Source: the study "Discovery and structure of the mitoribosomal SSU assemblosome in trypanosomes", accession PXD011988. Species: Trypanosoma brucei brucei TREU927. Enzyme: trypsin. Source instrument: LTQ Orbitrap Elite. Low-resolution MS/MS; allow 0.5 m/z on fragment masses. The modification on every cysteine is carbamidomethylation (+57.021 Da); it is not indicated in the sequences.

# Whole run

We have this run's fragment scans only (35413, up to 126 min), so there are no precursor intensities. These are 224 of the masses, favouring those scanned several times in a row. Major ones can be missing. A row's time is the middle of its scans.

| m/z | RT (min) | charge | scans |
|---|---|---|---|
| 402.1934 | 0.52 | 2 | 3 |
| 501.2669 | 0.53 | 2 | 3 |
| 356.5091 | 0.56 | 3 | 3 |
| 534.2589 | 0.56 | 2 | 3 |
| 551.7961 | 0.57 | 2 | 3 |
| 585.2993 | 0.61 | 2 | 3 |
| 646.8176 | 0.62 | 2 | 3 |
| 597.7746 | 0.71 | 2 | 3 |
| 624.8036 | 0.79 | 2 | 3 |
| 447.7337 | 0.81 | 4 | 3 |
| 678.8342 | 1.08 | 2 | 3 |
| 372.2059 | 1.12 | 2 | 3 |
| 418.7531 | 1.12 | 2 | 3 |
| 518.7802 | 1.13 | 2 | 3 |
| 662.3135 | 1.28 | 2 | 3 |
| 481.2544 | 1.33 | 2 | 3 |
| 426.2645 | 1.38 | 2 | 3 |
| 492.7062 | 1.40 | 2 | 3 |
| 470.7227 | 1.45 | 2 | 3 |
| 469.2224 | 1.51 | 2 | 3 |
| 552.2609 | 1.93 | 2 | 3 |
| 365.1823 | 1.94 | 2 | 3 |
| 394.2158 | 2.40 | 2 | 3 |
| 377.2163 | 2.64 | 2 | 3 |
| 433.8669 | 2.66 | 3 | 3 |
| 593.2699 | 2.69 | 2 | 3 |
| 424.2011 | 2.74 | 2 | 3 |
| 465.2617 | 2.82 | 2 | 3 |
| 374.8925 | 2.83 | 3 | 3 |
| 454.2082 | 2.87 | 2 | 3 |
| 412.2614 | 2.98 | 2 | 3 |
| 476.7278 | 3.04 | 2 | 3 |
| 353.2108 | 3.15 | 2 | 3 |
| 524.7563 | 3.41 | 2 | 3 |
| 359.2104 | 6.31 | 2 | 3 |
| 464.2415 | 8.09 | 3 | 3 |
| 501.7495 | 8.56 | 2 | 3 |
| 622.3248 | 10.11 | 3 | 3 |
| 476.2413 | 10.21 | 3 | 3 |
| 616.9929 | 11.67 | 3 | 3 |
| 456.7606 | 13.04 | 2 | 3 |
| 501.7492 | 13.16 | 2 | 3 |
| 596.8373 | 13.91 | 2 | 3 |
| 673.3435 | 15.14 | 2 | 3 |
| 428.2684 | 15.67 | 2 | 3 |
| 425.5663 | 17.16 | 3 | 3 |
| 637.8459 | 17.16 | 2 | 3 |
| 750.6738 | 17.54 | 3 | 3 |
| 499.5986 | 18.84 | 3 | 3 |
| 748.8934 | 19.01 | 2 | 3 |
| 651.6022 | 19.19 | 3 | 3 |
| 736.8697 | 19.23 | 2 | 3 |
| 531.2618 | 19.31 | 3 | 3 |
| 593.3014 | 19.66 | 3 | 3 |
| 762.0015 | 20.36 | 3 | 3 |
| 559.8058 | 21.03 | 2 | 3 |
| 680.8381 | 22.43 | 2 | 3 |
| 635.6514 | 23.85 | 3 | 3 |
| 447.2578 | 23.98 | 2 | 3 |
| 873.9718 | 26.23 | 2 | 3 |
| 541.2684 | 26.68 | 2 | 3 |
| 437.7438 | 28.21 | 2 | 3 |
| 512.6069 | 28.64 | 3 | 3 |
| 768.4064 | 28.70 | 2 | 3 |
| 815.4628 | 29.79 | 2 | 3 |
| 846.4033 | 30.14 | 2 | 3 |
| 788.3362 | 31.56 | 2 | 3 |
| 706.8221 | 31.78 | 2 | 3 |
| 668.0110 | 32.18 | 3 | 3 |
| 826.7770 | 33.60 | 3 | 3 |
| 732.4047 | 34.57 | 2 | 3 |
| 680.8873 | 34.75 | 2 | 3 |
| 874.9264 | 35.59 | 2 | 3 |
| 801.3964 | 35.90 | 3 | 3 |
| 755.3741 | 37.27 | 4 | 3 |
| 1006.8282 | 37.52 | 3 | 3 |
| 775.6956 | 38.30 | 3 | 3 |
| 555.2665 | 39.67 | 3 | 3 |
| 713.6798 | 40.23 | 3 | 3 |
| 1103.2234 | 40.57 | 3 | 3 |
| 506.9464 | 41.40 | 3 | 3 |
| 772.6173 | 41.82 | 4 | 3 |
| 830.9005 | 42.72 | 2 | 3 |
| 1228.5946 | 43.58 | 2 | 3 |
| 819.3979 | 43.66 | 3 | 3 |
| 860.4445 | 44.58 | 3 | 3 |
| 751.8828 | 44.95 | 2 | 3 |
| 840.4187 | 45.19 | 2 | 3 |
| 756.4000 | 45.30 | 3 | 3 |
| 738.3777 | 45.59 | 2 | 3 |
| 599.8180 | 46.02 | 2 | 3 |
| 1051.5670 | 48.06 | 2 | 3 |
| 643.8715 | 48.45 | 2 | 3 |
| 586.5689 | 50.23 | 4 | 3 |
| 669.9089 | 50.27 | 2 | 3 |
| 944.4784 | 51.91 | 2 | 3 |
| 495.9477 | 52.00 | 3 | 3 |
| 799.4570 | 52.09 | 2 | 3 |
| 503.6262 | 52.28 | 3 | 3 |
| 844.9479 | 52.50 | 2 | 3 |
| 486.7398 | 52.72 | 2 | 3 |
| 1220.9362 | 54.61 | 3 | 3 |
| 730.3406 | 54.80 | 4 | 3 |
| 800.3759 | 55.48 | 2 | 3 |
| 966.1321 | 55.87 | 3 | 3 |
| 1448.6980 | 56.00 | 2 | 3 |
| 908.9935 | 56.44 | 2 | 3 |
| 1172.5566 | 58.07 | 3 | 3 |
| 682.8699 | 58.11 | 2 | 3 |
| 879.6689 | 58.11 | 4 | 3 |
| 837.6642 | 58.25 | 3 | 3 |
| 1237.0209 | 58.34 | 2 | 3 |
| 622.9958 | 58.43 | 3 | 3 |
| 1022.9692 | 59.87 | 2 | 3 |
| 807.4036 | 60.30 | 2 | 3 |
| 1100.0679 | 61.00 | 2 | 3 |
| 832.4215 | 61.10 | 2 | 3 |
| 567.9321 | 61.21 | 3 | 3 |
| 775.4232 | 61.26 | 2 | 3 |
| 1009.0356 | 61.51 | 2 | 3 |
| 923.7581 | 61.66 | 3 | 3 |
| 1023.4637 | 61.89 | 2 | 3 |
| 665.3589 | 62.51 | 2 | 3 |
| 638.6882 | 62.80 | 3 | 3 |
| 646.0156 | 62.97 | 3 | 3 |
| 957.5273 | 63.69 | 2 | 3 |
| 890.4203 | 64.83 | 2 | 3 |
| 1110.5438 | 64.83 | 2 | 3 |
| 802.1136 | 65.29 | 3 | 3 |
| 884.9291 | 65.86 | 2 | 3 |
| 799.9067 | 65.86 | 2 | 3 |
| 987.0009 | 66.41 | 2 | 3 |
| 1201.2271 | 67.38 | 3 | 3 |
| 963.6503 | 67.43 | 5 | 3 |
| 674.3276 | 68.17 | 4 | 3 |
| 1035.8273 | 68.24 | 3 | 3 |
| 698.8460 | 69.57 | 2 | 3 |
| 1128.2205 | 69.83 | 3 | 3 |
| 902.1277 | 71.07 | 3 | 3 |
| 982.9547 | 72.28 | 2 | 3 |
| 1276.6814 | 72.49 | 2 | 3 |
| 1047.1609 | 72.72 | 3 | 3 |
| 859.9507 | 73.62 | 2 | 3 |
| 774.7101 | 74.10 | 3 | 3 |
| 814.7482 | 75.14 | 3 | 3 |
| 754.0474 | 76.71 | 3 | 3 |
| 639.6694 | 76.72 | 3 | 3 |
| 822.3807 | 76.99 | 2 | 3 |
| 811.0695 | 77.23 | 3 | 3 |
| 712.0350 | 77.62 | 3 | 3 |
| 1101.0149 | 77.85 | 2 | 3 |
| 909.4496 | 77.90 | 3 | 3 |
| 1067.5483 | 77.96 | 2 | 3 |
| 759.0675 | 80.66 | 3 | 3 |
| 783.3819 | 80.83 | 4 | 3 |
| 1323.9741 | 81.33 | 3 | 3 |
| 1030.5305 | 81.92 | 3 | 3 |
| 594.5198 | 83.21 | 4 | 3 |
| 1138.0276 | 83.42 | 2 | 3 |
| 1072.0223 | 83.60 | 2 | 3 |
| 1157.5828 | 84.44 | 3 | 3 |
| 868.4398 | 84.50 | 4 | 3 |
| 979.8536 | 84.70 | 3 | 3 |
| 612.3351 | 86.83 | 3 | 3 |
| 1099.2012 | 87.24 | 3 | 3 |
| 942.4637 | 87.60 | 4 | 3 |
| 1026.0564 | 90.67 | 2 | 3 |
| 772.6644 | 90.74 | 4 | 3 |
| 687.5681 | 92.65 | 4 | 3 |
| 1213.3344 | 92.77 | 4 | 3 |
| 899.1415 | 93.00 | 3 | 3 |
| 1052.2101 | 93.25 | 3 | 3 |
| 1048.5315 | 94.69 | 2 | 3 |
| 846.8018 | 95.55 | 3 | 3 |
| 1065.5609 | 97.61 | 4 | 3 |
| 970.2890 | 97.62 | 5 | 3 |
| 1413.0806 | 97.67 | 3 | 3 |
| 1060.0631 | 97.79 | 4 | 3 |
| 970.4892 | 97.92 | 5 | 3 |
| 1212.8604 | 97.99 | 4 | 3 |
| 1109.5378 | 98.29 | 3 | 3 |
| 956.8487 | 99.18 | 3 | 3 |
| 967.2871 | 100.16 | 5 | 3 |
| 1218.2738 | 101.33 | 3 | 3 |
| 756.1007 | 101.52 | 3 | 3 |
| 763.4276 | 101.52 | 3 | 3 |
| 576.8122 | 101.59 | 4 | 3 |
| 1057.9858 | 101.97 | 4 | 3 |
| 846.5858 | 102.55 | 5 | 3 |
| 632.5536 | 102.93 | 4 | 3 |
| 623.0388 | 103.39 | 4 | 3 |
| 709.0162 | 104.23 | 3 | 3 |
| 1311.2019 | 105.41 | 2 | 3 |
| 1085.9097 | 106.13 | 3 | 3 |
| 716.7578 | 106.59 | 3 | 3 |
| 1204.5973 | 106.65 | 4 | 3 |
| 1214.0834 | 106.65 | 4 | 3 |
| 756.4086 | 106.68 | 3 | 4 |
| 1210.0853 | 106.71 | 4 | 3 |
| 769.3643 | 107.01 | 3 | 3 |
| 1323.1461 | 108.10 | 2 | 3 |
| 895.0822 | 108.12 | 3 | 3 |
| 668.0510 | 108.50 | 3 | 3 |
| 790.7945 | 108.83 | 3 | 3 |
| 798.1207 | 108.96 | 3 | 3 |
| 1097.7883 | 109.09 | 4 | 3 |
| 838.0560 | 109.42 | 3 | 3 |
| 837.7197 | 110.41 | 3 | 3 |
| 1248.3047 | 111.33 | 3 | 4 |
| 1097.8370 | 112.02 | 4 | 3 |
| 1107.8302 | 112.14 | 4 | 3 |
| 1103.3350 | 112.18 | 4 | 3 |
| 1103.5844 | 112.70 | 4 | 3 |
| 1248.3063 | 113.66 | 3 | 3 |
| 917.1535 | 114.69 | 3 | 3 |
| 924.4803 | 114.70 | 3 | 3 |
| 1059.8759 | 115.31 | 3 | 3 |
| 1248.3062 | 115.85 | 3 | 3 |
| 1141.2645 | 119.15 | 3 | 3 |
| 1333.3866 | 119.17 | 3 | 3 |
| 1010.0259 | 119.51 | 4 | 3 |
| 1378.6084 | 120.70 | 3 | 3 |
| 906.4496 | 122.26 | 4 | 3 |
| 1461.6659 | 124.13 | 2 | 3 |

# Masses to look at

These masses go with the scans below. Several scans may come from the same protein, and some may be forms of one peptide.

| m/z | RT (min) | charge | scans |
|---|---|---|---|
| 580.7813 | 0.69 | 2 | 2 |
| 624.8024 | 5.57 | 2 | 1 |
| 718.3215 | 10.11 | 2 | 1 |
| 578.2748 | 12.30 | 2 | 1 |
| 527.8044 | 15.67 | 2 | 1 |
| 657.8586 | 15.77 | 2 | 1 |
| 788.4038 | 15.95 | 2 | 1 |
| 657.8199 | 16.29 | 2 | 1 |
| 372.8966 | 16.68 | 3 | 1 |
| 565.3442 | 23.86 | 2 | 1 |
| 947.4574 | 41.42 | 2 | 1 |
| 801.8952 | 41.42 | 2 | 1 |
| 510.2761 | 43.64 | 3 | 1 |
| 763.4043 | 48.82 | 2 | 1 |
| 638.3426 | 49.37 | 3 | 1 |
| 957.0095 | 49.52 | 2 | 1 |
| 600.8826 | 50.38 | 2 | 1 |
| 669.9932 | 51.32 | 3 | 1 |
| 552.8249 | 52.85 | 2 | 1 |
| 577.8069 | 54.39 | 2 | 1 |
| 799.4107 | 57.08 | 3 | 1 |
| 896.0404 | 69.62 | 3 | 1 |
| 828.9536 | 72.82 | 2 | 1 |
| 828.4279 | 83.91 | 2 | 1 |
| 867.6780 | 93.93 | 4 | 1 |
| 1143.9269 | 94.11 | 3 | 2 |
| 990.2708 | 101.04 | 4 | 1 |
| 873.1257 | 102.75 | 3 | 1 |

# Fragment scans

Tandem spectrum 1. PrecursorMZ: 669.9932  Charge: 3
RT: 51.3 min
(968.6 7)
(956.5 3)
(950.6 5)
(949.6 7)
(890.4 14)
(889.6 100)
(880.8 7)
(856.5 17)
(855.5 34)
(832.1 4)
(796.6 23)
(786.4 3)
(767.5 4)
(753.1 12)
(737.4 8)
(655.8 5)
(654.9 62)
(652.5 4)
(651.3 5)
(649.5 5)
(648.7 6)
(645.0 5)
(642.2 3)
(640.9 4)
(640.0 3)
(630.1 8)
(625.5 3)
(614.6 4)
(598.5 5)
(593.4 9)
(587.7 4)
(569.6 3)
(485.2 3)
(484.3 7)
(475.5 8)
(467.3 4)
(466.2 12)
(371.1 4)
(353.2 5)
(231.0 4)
Fragment annotation: 231.0 b2, 593.4 y15^3, 630.1 y11^2, 651.3 b5, 737.4 y7, 753.1 y13^2, 796.6 y14^2, 889.6 y15^2
Proposed peptides: {"VMWSFVDDYQPSAVVHK": 0.90}
Source protein: Kinesin-like protein, putative (Tb11.01.2530, Q383K3)

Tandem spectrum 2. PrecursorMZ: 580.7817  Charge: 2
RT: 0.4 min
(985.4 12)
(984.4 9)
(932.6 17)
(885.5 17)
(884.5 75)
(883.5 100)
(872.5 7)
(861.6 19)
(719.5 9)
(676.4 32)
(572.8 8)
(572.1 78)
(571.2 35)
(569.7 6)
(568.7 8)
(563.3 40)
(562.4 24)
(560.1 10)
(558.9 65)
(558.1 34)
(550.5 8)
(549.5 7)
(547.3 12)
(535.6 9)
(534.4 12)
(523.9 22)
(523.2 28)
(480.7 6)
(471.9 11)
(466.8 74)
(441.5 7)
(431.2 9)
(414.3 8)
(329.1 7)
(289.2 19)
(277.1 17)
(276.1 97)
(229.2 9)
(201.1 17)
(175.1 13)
Fragment annotation: 175.1 y1, 201.1 a2, 229.2 b2, 289.2 y2, 329.1 a4, 431.2 y7^2, 466.8 y8^2, 547.3 y4, 572.1 precursor-18^2, 676.4 y5, 861.6 y7, 872.5 b8, 932.6 y8
Proposed peptides: {"DIAGKEEENR": 0.99}
Source protein: Kinesin-like protein, putative (Tb11.01.2530, Q383K3)

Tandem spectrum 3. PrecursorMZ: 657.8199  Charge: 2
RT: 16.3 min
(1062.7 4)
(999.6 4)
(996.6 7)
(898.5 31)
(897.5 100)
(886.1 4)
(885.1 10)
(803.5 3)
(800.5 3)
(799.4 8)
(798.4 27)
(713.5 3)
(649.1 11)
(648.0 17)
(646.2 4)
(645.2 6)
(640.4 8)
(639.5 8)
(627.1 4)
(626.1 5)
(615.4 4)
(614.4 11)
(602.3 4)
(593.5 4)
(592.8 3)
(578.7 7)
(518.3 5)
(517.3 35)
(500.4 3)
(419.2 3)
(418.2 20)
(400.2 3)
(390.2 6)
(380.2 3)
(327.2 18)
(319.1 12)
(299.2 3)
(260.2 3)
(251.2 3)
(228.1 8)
Fragment annotation: 319.1 b3, 390.2 a4, 400.2 b4-18, 418.2 b4, 419.2 b4 M+1, 517.3 y5, 518.3 y5 M+1, 602.3 b6, 614.4 y12^2, 713.5 y7, 798.4 b8, 799.4 b8 M+1, 897.5 y9, 898.5 y9 M+1, 996.6 y10
Proposed peptides: {"SACVPSPVPGTDK": 0.99}
Source protein: Uncharacterized protein (Tb03.48K5.770, Q582N7)

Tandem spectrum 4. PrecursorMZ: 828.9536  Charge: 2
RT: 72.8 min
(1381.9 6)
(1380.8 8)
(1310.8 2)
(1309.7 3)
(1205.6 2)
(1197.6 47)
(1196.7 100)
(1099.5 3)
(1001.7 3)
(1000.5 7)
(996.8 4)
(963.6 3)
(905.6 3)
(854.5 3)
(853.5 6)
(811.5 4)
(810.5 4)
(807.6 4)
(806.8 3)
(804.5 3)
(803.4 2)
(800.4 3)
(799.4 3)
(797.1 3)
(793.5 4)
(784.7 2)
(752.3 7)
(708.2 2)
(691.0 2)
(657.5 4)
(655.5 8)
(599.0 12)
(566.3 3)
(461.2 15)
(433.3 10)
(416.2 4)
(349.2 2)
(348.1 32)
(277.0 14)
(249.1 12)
Fragment annotation: 249.1 a2, 277.0 b2, 348.1 b3, 433.3 a4 or y3-18, 461.2 b4, 566.3 y4, 599.0 y10^2, 655.5 y11^2, 657.5 b6, 691.0 y12^2, 752.3 y6, 804.5 b7, 853.5 y7, 854.5 y7 M+1, 905.6 b8, 1000.5 y8, 1001.7 y8 M+1, 1099.5 y9, 1196.7 y10, 1197.6 y10 M+1, 1309.7 y11, 1310.8 y11 M+1, 1380.8 y12, 1381.9 y12 M+1
Proposed peptides: {"YIALPVFTSVDYLR": 0.99}
Source protein: Uncharacterized protein (Tb03.48K5.770, Q582N7)

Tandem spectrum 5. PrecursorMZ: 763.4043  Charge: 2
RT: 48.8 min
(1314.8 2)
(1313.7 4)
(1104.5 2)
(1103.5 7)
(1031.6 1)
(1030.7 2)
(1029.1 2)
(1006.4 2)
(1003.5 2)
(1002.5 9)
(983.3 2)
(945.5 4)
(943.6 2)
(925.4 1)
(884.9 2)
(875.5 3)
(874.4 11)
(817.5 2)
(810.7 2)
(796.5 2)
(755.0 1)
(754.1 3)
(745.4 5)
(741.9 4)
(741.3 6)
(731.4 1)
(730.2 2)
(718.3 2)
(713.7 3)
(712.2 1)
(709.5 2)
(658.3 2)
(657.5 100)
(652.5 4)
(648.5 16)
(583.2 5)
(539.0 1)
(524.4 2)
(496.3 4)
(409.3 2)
Fragment annotation: 409.3 y3, 496.3 y4, 524.4 b5, 583.2 y5, 648.5 y13-18^2, 652.5 b7, 657.5 y13^2, 709.5 b8, 796.5 b9, 874.4 y8, 875.5 y8 M+1, 943.6 b10, 945.5 y9, 1002.5 y10, 1003.5 y10 M+1, 1103.5 y11, 1104.5 y11 M+1, 1313.7 y13, 1314.8 y13 M+1
Proposed peptides: {"VLPLTGAGSFSSFSR": 0.99}
Source protein: Heat shock protein 20, putative (Tb03.3K10.400, Q57V53)

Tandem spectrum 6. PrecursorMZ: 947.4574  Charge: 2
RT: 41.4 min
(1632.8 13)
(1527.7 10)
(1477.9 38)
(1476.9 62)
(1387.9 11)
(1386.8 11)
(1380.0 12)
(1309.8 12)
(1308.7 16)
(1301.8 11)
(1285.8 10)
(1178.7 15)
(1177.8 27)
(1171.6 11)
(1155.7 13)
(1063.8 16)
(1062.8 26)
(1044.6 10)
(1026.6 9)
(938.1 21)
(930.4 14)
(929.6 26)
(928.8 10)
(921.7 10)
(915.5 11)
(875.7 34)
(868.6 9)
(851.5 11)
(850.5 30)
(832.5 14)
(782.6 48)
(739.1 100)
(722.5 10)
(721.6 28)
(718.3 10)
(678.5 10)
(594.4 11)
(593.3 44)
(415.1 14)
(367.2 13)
Fragment annotation: 367.2 y3, 593.3 y5, 594.4 y5 M+1, 721.6 y6, 722.5 y6 M+1, 739.1 y13^2, 782.6 y14^2, 832.5 b8 or y7-18, 850.5 y7, 851.5 y7 M+1, 875.7 y15^2, 1026.6 b10-18, 1044.6 b10, 1062.8 y9, 1063.8 y9 M+1, 1155.7 b11-18, 1177.8 y10, 1178.7 y10 M+1, 1301.8 b12, 1308.7 y11, 1309.8 y11 M+1, 1380.0 y12, 1476.9 y13, 1477.9 y13 M+1, 1527.7 b14
Proposed peptides: {"GSWSPAMDLVEKPEGYK": 0.99}
Source protein: Heat shock protein 20, putative (Tb03.3K10.400, Q57V53)

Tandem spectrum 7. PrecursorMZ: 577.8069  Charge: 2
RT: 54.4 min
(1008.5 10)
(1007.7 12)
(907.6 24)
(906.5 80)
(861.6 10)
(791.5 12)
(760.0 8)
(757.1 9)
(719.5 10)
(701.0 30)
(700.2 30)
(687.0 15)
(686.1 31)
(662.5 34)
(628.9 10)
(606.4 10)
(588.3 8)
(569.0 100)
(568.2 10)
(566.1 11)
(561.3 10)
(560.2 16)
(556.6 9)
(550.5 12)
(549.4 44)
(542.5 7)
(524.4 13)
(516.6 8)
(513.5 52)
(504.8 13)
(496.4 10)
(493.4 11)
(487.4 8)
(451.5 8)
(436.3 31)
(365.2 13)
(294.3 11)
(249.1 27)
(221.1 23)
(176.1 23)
Fragment annotation: 221.1 a2, 249.1 b2, 294.3 y2, 365.2 y3, 436.3 y4, 493.4 b4, 549.4 y5, 550.5 y5 M+1, 569.0 precursor-18^2, 588.3 b5-18, 606.4 b5, 662.5 y6, 719.5 b6, 791.5 y7, 861.6 b8, 906.5 y8, 907.6 y8 M+1, 1007.7 y9
Proposed peptides: {"FTDEILAAFK": 0.99}
Source protein: Kinesin-like protein, putative (Tb11.01.2530, Q383K3)

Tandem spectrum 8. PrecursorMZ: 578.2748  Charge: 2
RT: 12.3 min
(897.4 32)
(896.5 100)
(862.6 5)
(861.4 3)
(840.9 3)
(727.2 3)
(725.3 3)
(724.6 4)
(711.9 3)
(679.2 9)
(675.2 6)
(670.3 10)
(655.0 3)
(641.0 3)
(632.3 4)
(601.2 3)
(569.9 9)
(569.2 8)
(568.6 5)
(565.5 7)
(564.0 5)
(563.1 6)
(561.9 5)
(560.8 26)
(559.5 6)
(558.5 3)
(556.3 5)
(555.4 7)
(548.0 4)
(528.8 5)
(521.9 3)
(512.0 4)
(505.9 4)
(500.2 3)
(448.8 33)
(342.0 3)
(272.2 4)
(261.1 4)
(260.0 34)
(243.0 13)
Fragment annotation: 243.0 b2-17, 260.0 b2, 272.2 y2, 448.8 y8^2, 528.8 y9^2, 555.4 y5, 601.2 b5, 670.3 y6, 896.5 y8, 897.4 y8 M+1
Proposed peptides: {"VCPEDSPVPR": 0.99}
Source protein: Kinesin-like protein, putative (Tb11.01.2530, Q383K3)

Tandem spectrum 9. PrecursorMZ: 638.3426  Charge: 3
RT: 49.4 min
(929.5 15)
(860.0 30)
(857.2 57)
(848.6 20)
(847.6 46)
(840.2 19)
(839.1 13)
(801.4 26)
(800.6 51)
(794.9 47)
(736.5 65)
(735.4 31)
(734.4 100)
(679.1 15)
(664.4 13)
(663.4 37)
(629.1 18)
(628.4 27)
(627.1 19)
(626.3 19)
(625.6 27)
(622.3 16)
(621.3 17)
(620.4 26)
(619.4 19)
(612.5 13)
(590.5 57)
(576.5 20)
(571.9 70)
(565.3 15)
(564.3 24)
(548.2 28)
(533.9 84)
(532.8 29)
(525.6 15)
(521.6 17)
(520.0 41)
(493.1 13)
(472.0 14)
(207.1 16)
Fragment annotation: 493.1 y8^2, 533.9 b9^2, 564.3 y4, 571.9 y14^3, 590.5 b10^2, 612.5 y10-18^2, 626.3 b11^2, 663.4 y5, 664.4 y5 M+1, 679.1 y11^2, 734.4 y6, 735.4 y6 M+1, 736.5 y12^2, 800.6 y13^2, 847.6 y7, 848.6 y7 M+1, 857.2 y14^2, 929.5 b8
Proposed peptides: {"SLLKDDEQHLAVFLER": 0.99}
Source protein: Heat shock protein 20, putative (Tb03.3K10.400, Q57V53)

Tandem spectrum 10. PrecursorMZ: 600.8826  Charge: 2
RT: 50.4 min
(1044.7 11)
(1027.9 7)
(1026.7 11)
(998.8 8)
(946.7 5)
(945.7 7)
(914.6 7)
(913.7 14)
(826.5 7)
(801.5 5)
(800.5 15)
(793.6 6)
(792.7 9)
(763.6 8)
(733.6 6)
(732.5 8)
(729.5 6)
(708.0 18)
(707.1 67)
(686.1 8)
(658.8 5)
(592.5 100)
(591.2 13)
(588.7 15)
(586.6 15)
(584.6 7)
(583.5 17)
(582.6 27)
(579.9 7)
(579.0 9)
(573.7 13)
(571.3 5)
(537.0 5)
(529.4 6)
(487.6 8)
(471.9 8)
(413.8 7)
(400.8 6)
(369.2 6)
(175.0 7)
Fragment annotation: 175.0 y1, 582.6 b5, 729.5 b6, 732.5 y6, 800.5 b7, 801.5 b7 M+1, 913.7 b8, 914.6 b8 M+1, 945.7 y8, 946.7 y8 M+1, 1026.7 b9, 1027.9 b9 M+1, 1044.7 y9
Proposed peptides: {"RVNVLFALLR": 0.99}
Source protein: Kinesin-like protein, putative (Tb11.01.2530, Q383K3)

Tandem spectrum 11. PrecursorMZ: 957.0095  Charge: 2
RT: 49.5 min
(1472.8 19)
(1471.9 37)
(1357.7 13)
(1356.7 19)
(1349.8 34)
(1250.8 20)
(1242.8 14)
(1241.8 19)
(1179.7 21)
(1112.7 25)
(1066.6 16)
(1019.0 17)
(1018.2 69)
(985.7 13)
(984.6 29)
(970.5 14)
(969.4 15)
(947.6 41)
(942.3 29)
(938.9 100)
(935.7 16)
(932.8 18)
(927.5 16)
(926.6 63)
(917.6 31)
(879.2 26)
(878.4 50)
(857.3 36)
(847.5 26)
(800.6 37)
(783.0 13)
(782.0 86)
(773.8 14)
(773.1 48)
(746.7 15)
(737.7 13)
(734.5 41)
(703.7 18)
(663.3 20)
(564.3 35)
Same neutral mass as scan 9, at another charge and at about the same time. The peaks in common include that scan's y4, y5, y6, y7, y13^2 and y14^2.
Fragment annotation: 564.3 y4, 663.3 y5, 734.5 y6, 800.6 y13^2, 847.5 y7, 857.3 y14^2, 984.6 y8, 985.7 y8 M+1, 1066.6 b9, 1112.7 y9, 1179.7 b10, 1241.8 y10, 1242.8 y10 M+1, 1250.8 b11, 1349.8 b12, 1356.7 y11, 1357.7 y11 M+1, 1471.9 y12, 1472.8 y12 M+1
Proposed peptides: {"SLLKDDEQHLAVFLER": 0.99}
Source protein: Heat shock protein 20, putative (Tb03.3K10.400, Q57V53)

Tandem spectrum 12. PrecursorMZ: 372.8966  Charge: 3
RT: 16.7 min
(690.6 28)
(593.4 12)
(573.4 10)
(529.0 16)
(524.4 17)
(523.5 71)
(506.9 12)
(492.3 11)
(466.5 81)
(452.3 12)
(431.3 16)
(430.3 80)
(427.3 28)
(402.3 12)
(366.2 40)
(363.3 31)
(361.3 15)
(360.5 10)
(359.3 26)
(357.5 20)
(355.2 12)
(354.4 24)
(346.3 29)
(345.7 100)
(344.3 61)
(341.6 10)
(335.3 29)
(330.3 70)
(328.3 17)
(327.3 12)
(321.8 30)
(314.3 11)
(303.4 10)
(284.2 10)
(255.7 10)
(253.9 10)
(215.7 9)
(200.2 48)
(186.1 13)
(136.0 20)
Fragment annotation: 136.0 imm. Y, 186.1 b2, 215.7 y4^2, 253.9 b5-18^2, 314.3 b3, 344.3 b6^2, 345.7 y6^2, 359.3 y3, 402.3 y7^2, 427.3 b4, 430.3 y4, 431.3 y4 M+1, 466.5 y8^2, 523.5 y9^2, 593.4 y5, 690.6 y6
Proposed peptides: {"ANKIPYAIVK": 0.99}
Source protein: 60S ribosomal protein L7a (Tb08.29O4.590, Q57VM1)

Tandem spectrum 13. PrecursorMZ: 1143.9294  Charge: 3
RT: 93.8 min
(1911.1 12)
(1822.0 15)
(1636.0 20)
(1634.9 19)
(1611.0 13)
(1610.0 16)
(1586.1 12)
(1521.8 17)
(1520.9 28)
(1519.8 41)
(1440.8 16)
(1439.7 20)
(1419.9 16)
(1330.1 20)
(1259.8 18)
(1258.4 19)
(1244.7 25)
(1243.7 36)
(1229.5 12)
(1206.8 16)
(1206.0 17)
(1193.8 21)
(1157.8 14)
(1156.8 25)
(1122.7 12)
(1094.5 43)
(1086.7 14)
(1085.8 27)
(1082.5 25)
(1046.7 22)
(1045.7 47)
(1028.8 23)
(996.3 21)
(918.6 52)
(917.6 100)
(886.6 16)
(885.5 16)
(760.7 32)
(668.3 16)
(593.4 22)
Fragment annotation: 593.4 y5, 760.7 y13^2, 885.5 b8, 917.6 y8, 918.6 y8 M+1, 996.3 y17^2, 1045.7 y9 or y18^2, 1094.5 y19^2, 1156.8 b11, 1157.8 b11 M+1, 1243.7 b12, 1244.7 b12 M+1, 1259.8 y11, 1330.1 y24^2, 1519.8 y13, 1520.9 y13 M+1, 1610.0 b16, 1611.0 b16 M+1, 1634.9 y14, 1636.0 y14 M+1, 1911.1 b18
Proposed peptides: {"HFMVGSLLSLASPVGIWDPYDVQPQVFALDK": 0.90}
Source protein: Uncharacterized protein (Tb03.48K5.770, Q582N7)

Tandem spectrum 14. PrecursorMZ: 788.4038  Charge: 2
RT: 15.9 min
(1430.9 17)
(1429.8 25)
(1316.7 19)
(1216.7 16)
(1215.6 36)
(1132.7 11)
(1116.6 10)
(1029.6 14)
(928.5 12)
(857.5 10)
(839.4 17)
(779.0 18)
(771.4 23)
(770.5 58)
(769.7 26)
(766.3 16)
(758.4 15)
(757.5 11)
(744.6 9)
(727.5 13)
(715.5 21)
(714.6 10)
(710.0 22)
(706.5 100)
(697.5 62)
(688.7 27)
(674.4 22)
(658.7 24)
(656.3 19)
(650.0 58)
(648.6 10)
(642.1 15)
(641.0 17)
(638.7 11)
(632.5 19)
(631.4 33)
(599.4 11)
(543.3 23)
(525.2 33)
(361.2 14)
Fragment annotation: 361.2 y3, 631.4 y6-17, 650.0 b14-18^2, 706.5 b15-18^2, 758.4 a8, 839.4 b9-18, 857.5 b9, 928.5 b10, 1029.6 b11, 1116.6 b12, 1132.7 y12, 1215.6 b13, 1216.7 b13 M+1, 1316.7 b14, 1429.8 b15, 1430.9 b15 M+1
Proposed peptides: {"KNNSPASSAATSVTIQ": 0.99}
Source protein: Heat shock protein 20, putative (Tb03.3K10.400, Q57V53)

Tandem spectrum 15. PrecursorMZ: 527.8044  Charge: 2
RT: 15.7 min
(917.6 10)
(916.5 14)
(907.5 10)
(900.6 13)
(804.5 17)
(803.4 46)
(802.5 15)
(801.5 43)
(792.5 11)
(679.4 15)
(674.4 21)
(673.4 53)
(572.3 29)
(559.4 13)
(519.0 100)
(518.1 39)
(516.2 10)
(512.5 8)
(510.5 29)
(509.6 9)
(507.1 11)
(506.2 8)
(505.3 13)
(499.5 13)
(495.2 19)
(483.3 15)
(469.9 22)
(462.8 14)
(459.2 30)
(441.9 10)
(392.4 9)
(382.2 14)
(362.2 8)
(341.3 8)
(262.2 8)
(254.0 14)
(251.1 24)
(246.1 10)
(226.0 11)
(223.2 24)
Fragment annotation: 246.1 y2, 254.0 b3, 382.2 b4, 459.2 y4, 483.3 b5, 499.5 y9^2, 519.0 precursor-18^2, 572.3 y5, 673.4 y6, 674.4 y6 M+1, 792.5 b8-17, 801.5 y7, 802.5 y7 M+1, 900.6 y8
Proposed peptides: {"GPVQTINVAR": 0.99}
Source protein: Uncharacterized protein (Tb03.48K5.770, Q582N7)

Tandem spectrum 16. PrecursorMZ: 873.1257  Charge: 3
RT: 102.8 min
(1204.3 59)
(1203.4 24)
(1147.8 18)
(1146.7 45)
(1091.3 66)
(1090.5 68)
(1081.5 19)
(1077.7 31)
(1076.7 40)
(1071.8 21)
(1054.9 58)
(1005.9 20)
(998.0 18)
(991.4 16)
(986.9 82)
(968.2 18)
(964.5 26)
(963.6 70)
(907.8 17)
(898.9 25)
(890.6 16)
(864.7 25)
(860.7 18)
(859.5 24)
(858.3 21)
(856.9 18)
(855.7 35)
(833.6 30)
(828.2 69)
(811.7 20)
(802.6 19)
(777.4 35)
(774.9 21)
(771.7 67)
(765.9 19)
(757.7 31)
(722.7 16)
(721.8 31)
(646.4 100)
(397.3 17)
Fragment annotation: 646.4 y5, 721.8 b13^2, 765.9 y12^2, 771.7 b14^2, 777.4 y6, 828.2 b15^2, 963.6 y7, 964.5 y7 M+1, 986.9 b17^2, 1054.9 y17^2, 1076.7 y8, 1077.7 y8 M+1, 1090.5 y18^2, 1146.7 y19^2, 1203.4 y20^2
Proposed peptides: {"LVLIANNVDPIELVLWMPTLCR with a potassium ion in place of a proton (+37.956 Da) (unlocalised)": 0.40, "another sequence or form": 0.60}
Source protein: 60S ribosomal protein L7a (Tb08.29O4.590, Q57VM1), if the peptide is right

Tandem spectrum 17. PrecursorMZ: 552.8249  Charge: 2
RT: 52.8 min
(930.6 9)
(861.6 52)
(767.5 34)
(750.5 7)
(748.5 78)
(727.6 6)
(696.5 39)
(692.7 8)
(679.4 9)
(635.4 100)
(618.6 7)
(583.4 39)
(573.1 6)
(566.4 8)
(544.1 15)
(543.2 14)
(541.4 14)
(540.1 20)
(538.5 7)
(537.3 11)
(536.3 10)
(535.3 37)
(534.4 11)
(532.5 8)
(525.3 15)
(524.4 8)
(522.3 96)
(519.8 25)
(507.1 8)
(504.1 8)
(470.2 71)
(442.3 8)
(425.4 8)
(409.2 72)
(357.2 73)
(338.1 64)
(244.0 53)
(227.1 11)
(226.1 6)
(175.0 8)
Fragment annotation: 175.0 y1, 226.1 b2-18, 227.1 b2-17, 244.0 b2, 338.1 y2, 357.2 b3, 409.2 y3, 442.3 a4, 470.2 b4, 522.3 y4, 544.1 precursor-18^2, 566.4 b5-17, 583.4 b5, 635.4 y5, 679.4 b6-17, 696.5 b6, 748.5 y6, 750.5 b7-17, 767.5 b7, 861.6 y7, 930.6 b8
Proposed peptides: {"DQLLLLAYR": 0.99}
Source protein: Uncharacterized protein (Tb03.48K5.770, Q582N7)

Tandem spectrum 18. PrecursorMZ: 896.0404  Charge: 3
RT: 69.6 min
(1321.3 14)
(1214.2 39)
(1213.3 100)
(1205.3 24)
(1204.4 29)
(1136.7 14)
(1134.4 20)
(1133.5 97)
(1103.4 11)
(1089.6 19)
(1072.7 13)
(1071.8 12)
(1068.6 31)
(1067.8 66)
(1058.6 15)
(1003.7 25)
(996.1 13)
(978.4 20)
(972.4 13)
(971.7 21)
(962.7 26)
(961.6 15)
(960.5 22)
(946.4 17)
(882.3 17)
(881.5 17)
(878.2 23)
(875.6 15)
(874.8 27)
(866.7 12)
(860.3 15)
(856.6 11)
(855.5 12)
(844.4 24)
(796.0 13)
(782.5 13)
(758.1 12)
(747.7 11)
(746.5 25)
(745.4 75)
Fragment annotation: none
Proposed peptides: unknown

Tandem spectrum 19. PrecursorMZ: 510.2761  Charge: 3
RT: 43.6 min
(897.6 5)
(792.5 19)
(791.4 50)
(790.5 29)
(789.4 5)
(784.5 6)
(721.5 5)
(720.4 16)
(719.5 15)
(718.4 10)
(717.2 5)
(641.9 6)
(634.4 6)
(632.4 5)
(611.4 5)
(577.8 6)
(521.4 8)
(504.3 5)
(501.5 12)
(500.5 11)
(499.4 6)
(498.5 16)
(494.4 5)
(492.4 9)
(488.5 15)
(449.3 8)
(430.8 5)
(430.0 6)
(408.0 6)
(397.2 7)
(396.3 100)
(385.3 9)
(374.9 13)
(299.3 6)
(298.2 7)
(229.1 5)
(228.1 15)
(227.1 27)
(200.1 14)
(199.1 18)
Fragment annotation: 449.3 b9^2, 577.8 b11^2, 632.4 y5, 720.4 y13-18^2, 897.6 b9
Proposed peptides: {"APLCVVSGLQEVTR": 0.90}
Source protein: 60S ribosomal protein L7a (Tb08.29O4.590, Q57VM1)

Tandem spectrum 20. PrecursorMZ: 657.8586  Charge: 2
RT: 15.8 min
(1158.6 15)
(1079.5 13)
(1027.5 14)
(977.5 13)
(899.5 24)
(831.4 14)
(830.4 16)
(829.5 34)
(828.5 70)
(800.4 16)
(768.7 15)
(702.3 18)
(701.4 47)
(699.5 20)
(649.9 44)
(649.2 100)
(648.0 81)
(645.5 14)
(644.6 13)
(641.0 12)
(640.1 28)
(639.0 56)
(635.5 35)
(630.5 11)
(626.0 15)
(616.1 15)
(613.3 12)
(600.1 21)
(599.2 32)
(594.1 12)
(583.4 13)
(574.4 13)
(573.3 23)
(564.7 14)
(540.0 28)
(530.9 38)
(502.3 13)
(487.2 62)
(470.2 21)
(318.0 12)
Fragment annotation: 470.2 b4-17, 487.2 b4, 616.1 b5, 649.2 precursor-18^2, 699.5 y6, 800.4 b7, 828.5 y7, 829.5 y7 M+1, 899.5 b8, 1027.5 b9, 1158.6 y10
Proposed peptides: {"RSQDEALVQLR": 0.95}
Source protein: Kinesin-like protein, putative (Tb11.01.2530, Q383K3)

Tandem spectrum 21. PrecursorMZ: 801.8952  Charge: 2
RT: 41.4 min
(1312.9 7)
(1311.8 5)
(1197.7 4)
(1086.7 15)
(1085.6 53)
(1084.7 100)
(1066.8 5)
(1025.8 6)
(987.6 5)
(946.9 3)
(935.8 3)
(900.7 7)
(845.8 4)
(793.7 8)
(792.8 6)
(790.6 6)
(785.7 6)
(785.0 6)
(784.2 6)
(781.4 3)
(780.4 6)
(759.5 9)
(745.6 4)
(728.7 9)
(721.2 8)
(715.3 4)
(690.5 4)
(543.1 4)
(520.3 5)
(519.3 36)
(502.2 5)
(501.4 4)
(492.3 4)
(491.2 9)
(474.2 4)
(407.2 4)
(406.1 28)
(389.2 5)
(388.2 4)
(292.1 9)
Fragment annotation: 292.1 b2, 388.2 b3-18, 389.2 b3-17, 406.1 b3, 407.2 b3 M+1, 491.2 a4, 501.4 b4-18, 502.2 b4-17, 519.3 b4, 520.3 b4 M+1, 543.1 y10^2, 690.5 y6, 785.7 y7-18, 900.7 y8, 987.6 y9, 1066.8 y10-18, 1084.7 y10, 1085.6 y10 M+1, 1197.7 y11, 1311.8 y12
Proposed peptides: {"CMNLPSPIVEESVK": 0.90}
Source protein: Heat shock protein 20, putative (Tb03.3K10.400, Q57V53)

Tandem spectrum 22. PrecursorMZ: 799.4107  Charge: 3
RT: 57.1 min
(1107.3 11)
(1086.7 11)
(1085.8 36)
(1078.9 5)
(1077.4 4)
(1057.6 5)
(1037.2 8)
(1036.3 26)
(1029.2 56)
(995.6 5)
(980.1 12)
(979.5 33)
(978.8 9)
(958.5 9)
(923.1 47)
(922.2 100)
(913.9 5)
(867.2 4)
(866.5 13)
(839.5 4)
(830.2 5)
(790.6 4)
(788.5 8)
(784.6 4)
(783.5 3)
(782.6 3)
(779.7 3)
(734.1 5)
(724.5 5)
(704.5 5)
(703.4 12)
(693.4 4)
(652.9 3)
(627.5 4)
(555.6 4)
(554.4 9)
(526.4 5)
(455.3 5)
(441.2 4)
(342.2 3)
Fragment annotation: 441.2 b4, 554.4 b5, 703.4 y6, 704.5 y6 M+1, 734.1 b13^2, 779.7 y13^2, 839.5 b8, 922.2 y16^2, 978.8 y17^2, 1036.3 y18^2, 1085.8 y19^2
Proposed peptides: {"LLVDLPGMNREDIQVGIEDNR": 0.90}
Source protein: Heat shock protein 20, putative (Tb03.3K10.400, Q57V53)

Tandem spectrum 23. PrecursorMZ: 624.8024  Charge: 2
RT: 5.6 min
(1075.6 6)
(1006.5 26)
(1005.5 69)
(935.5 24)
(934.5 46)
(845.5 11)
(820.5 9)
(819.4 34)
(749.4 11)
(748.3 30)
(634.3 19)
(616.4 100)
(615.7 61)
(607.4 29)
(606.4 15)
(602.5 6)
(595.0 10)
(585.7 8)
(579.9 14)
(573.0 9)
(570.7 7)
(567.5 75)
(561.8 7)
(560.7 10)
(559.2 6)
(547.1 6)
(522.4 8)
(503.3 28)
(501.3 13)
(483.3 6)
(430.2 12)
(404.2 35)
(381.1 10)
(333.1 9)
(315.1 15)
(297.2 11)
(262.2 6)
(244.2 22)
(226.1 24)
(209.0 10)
Fragment annotation: 226.1 b2-18, 244.2 b2, 262.2 y2, 297.2 b3-18, 315.1 b3, 333.1 y3, 404.2 y4, 430.2 b4, 483.3 b5-18, 501.3 b5, 503.3 y5, 567.5 y11^2, 615.7 precursor-18^2, 634.3 y6, 748.3 y7, 749.4 y7 M+1, 819.4 y8, 820.5 y8 M+1, 845.5 b8, 934.5 y9, 935.5 y9 M+1, 1005.5 y10, 1006.5 y10 M+1
Proposed peptides: {"DKADANMVAASR": 0.99}
Source protein: Kinesin-like protein, putative (Tb11.01.2530, Q383K3)

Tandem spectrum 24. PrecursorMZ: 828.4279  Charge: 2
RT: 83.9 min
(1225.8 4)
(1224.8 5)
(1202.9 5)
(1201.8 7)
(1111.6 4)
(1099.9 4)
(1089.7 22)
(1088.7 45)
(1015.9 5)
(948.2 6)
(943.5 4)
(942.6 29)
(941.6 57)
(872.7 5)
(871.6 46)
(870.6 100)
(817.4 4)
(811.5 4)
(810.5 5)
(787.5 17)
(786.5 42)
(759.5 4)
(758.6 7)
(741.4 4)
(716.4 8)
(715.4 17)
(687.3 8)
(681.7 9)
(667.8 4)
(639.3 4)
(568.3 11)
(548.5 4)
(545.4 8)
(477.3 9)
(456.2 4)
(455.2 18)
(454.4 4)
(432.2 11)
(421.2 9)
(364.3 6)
Fragment annotation: 432.2 y3, 455.2 b3, 456.2 b3 M+1, 545.4 y4, 568.3 b4, 681.7 y11^2, 715.4 b5, 716.4 b5 M+1, 786.5 b6, 787.5 b6 M+1, 870.6 y7, 871.6 y7 M+1, 941.6 y8, 942.6 y8 M+1, 1088.7 y9, 1089.7 y9 M+1, 1111.6 b9, 1201.8 y10, 1202.9 y10 M+1, 1224.8 b10, 1225.8 b10 M+1
Proposed peptides: {"FFCLFAPEVLWAR": 0.90}
Source protein: Uncharacterized protein (Tb03.48K5.770, Q582N7)

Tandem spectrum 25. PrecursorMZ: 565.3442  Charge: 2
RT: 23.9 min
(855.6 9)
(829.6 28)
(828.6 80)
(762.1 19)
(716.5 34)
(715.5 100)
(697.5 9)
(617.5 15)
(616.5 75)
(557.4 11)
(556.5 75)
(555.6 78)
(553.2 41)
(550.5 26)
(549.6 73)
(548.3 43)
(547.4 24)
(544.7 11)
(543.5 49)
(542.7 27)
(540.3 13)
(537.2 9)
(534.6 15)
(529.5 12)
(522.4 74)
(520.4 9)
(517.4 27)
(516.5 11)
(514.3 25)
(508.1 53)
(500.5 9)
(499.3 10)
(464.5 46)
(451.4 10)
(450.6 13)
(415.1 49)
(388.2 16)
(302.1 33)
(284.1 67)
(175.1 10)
Fragment annotation: 175.1 a2, 284.1 b3-18, 302.1 b3, 388.2 y3, 415.1 b4 or y7^2, 464.5 y8^2, 508.1 y9^2, 514.3 b5, 517.4 y4, 616.5 y5, 617.5 y5 M+1, 697.5 y6-18, 715.5 y6, 716.5 y6 M+1, 828.6 y7, 829.6 y7 M+1, 855.6 b8
Proposed peptides: {"DSVLVVELKK": 0.99}
Source protein: Heat shock protein 20, putative (Tb03.3K10.400, Q57V53)

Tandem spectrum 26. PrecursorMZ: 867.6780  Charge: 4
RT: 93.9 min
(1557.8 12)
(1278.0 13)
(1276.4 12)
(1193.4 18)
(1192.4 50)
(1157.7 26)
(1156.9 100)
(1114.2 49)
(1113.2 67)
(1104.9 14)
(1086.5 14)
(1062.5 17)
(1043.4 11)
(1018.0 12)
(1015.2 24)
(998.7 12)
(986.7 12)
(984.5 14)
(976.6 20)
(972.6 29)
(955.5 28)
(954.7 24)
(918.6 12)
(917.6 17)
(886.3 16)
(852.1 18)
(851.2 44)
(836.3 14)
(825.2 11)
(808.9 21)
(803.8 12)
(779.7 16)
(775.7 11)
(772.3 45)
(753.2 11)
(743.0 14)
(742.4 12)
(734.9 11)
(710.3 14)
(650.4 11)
Fragment annotation: 772.3 b7, 779.7 y13^2, 917.6 y8, 918.6 y8 M+1, 954.7 b9-18, 972.6 b9, 986.7 y16^2, 1015.2 y17^2, 1086.5 b20^2, 1113.2 y19^2, 1156.9 y20^2, 1192.4 y21^2, 1276.4 b23^2, 1557.8 y13
Proposed peptides: {"HFMVGSLLSLASPVGIWDPYDVQPQVFALDK + a calcium ion in place of two protons (+37.947 Da) (site open)": 0.40, "another sequence or form": 0.60}
Source protein: Uncharacterized protein (Tb03.48K5.770, Q582N7), if the peptide is right

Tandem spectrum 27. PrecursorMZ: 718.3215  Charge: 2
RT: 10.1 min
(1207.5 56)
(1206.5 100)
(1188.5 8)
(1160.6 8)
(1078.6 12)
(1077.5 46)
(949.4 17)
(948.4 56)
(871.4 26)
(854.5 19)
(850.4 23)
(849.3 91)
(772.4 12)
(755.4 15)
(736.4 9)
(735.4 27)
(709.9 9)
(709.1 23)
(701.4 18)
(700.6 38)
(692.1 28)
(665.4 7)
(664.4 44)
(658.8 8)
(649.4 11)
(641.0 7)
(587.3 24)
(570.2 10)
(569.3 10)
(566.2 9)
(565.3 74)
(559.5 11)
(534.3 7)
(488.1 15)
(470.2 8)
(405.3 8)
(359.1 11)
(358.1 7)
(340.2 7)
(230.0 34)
Fragment annotation: 230.0 b2, 359.1 b3, 405.3 y3, 470.2 b4-18, 488.1 b4, 565.3 y4, 566.2 y4 M+1, 569.3 b5-18, 587.3 b5, 658.8 y11-18^2, 664.4 y5, 665.4 y5 M+1, 709.1 precursor-18^2, 735.4 y6, 736.4 y6 M+1, 755.4 b7-17, 772.4 b7, 849.3 y7, 850.4 y7 M+1, 854.5 b8-17, 871.4 b8, 948.4 y8, 949.4 y8 M+1, 1077.5 y9, 1078.6 y9 M+1, 1160.6 b10, 1188.5 y10-18, 1206.5 y10, 1207.5 y10 M+1
Proposed peptides: {"TQEEVNAVCEEK": 0.99}
Source protein: Kinesin-like protein, putative (Tb11.01.2530, Q383K3)

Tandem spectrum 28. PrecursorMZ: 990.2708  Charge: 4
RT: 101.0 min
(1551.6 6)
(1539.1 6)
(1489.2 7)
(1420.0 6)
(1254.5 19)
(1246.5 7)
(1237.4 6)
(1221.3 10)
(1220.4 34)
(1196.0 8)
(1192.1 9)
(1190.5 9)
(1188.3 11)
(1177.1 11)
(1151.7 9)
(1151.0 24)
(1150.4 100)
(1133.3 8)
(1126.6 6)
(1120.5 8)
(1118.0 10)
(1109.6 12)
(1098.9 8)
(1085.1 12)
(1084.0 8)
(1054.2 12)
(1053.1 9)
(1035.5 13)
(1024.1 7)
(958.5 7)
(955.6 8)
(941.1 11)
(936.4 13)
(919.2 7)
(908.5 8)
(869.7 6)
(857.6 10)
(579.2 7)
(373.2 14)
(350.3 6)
Fragment annotation: 373.2 y3, 857.6 y8, 869.7 y16^2, 1053.1 y19^2, 1084.0 y29^3, 1118.0 y30^3, 1150.4 y31^3, 1196.0 b33^3 or b22-17^2, 1220.4 y11 or y33^3, 1254.5 b23^2
Proposed peptides: {"QATPLPTFGPLLHSFFVGYFADTETLLHNASIVPEK": 0.90}
Source protein: Uncharacterized protein (Tb03.48K5.770, Q582N7)

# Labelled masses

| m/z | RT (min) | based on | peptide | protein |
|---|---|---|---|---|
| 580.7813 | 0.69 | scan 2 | DIAGKEEENR | Kinesin-like protein, putative (Q383K3) |
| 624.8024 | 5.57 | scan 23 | DKADANMVAASR | Kinesin-like protein, putative (Q383K3) |
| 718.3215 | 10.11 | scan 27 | TQEEVNAVCEEK | Kinesin-like protein, putative (Q383K3) |
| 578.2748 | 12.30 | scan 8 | VCPEDSPVPR | Kinesin-like protein, putative (Q383K3) |
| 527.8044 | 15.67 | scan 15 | GPVQTINVAR | Tb03.48K5.770 |
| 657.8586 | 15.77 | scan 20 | RSQDEALVQLR | Kinesin-like protein, putative (Q383K3) |
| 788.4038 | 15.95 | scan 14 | KNNSPASSAATSVTIQ | Tb03.3K10.400 |
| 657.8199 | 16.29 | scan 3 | SACVPSPVPGTDK | Tb03.48K5.770 |
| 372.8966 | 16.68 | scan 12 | ANKIPYAIVK | Tb08.29O4.590 |
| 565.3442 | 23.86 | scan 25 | DSVLVVELKK | Tb03.3K10.400 |
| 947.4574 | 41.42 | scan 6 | GSWSPAMDLVEKPEGYK | Tb03.3K10.400 |
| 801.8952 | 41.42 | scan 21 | CMNLPSPIVEESVK | Tb03.3K10.400 |
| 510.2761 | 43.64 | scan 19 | APLCVVSGLQEVTR | Tb08.29O4.590 |
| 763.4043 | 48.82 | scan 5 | VLPLTGAGSFSSFSR | Tb03.3K10.400 |
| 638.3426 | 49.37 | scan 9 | SLLKDDEQHLAVFLER | Tb03.3K10.400 |
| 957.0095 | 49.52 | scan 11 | SLLKDDEQHLAVFLER | Tb03.3K10.400 |
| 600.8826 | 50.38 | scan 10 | RVNVLFALLR | Kinesin-like protein, putative (Q383K3) |
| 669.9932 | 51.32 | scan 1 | VMWSFVDDYQPSAVVHK | Kinesin-like protein, putative (Q383K3) |
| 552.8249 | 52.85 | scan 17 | DQLLLLAYR | Tb03.48K5.770 |
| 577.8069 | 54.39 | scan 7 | FTDEILAAFK | Kinesin-like protein, putative (Q383K3) |
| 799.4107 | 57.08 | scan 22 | LLVDLPGMNREDIQVGIEDNR | Tb03.3K10.400 |
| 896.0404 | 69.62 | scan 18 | unknown | - |
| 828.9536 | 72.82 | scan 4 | YIALPVFTSVDYLR | Tb03.48K5.770 |
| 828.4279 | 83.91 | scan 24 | FFCLFAPEVLWAR | Tb03.48K5.770 |
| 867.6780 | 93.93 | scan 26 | HFMVGSLLSLASPVGIWDPYDVQPQVFALDK + a calcium ion in place of two protons (+37.947 Da) (site open) (only a guess) | Tb03.48K5.770, if the peptide is right |
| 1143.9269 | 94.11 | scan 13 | HFMVGSLLSLASPVGIWDPYDVQPQVFALDK | Tb03.48K5.770 |
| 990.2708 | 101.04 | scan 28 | QATPLPTFGPLLHSFFVGYFADTETLLHNASIVPEK | Tb03.48K5.770 |
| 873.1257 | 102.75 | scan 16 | LVLIANNVDPIELVLWMPTLCR with a potassium ion in place of a proton (+37.956 Da); the site is not settled (only a guess) | Tb08.29O4.590, if the peptide is right |

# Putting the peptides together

- Scans 1, 2, 7, 8, 10, 20, 23 and 27: 8 peptides of Kinesin-like protein, putative (Tb11.01.2530, Q383K3). These scans cover residues 25-34, 67-83, 137-146, 257-266, 348-358, 453-464, 482-493 and 590-599 of its 617 residues.
- Scans 3, 4, 13, 15, 17, 24 and 28: 7 peptides of Uncharacterized protein (Tb03.48K5.770, Q582N7). These scans cover residues 108-152, 337-372, 399-407, 420-445 and 526-535 of its 566 residues. Scan 26 may belong here too.
- Scans 5, 6, 9, 11, 14, 21, 22 and 25: 7 peptides of Heat shock protein 20, putative (Tb03.3K10.400, Q57V53). These scans cover residues 15-67, 76-91, 99-112 and 117-141 of its 141 residues.
- Scans 12 and 19: 2 peptides of 60S ribosomal protein L7a (Tb08.29O4.590, Q57VM1). These scans cover residues 141-154 and 185-194 of its 276 residues. Scan 16 may belong here too.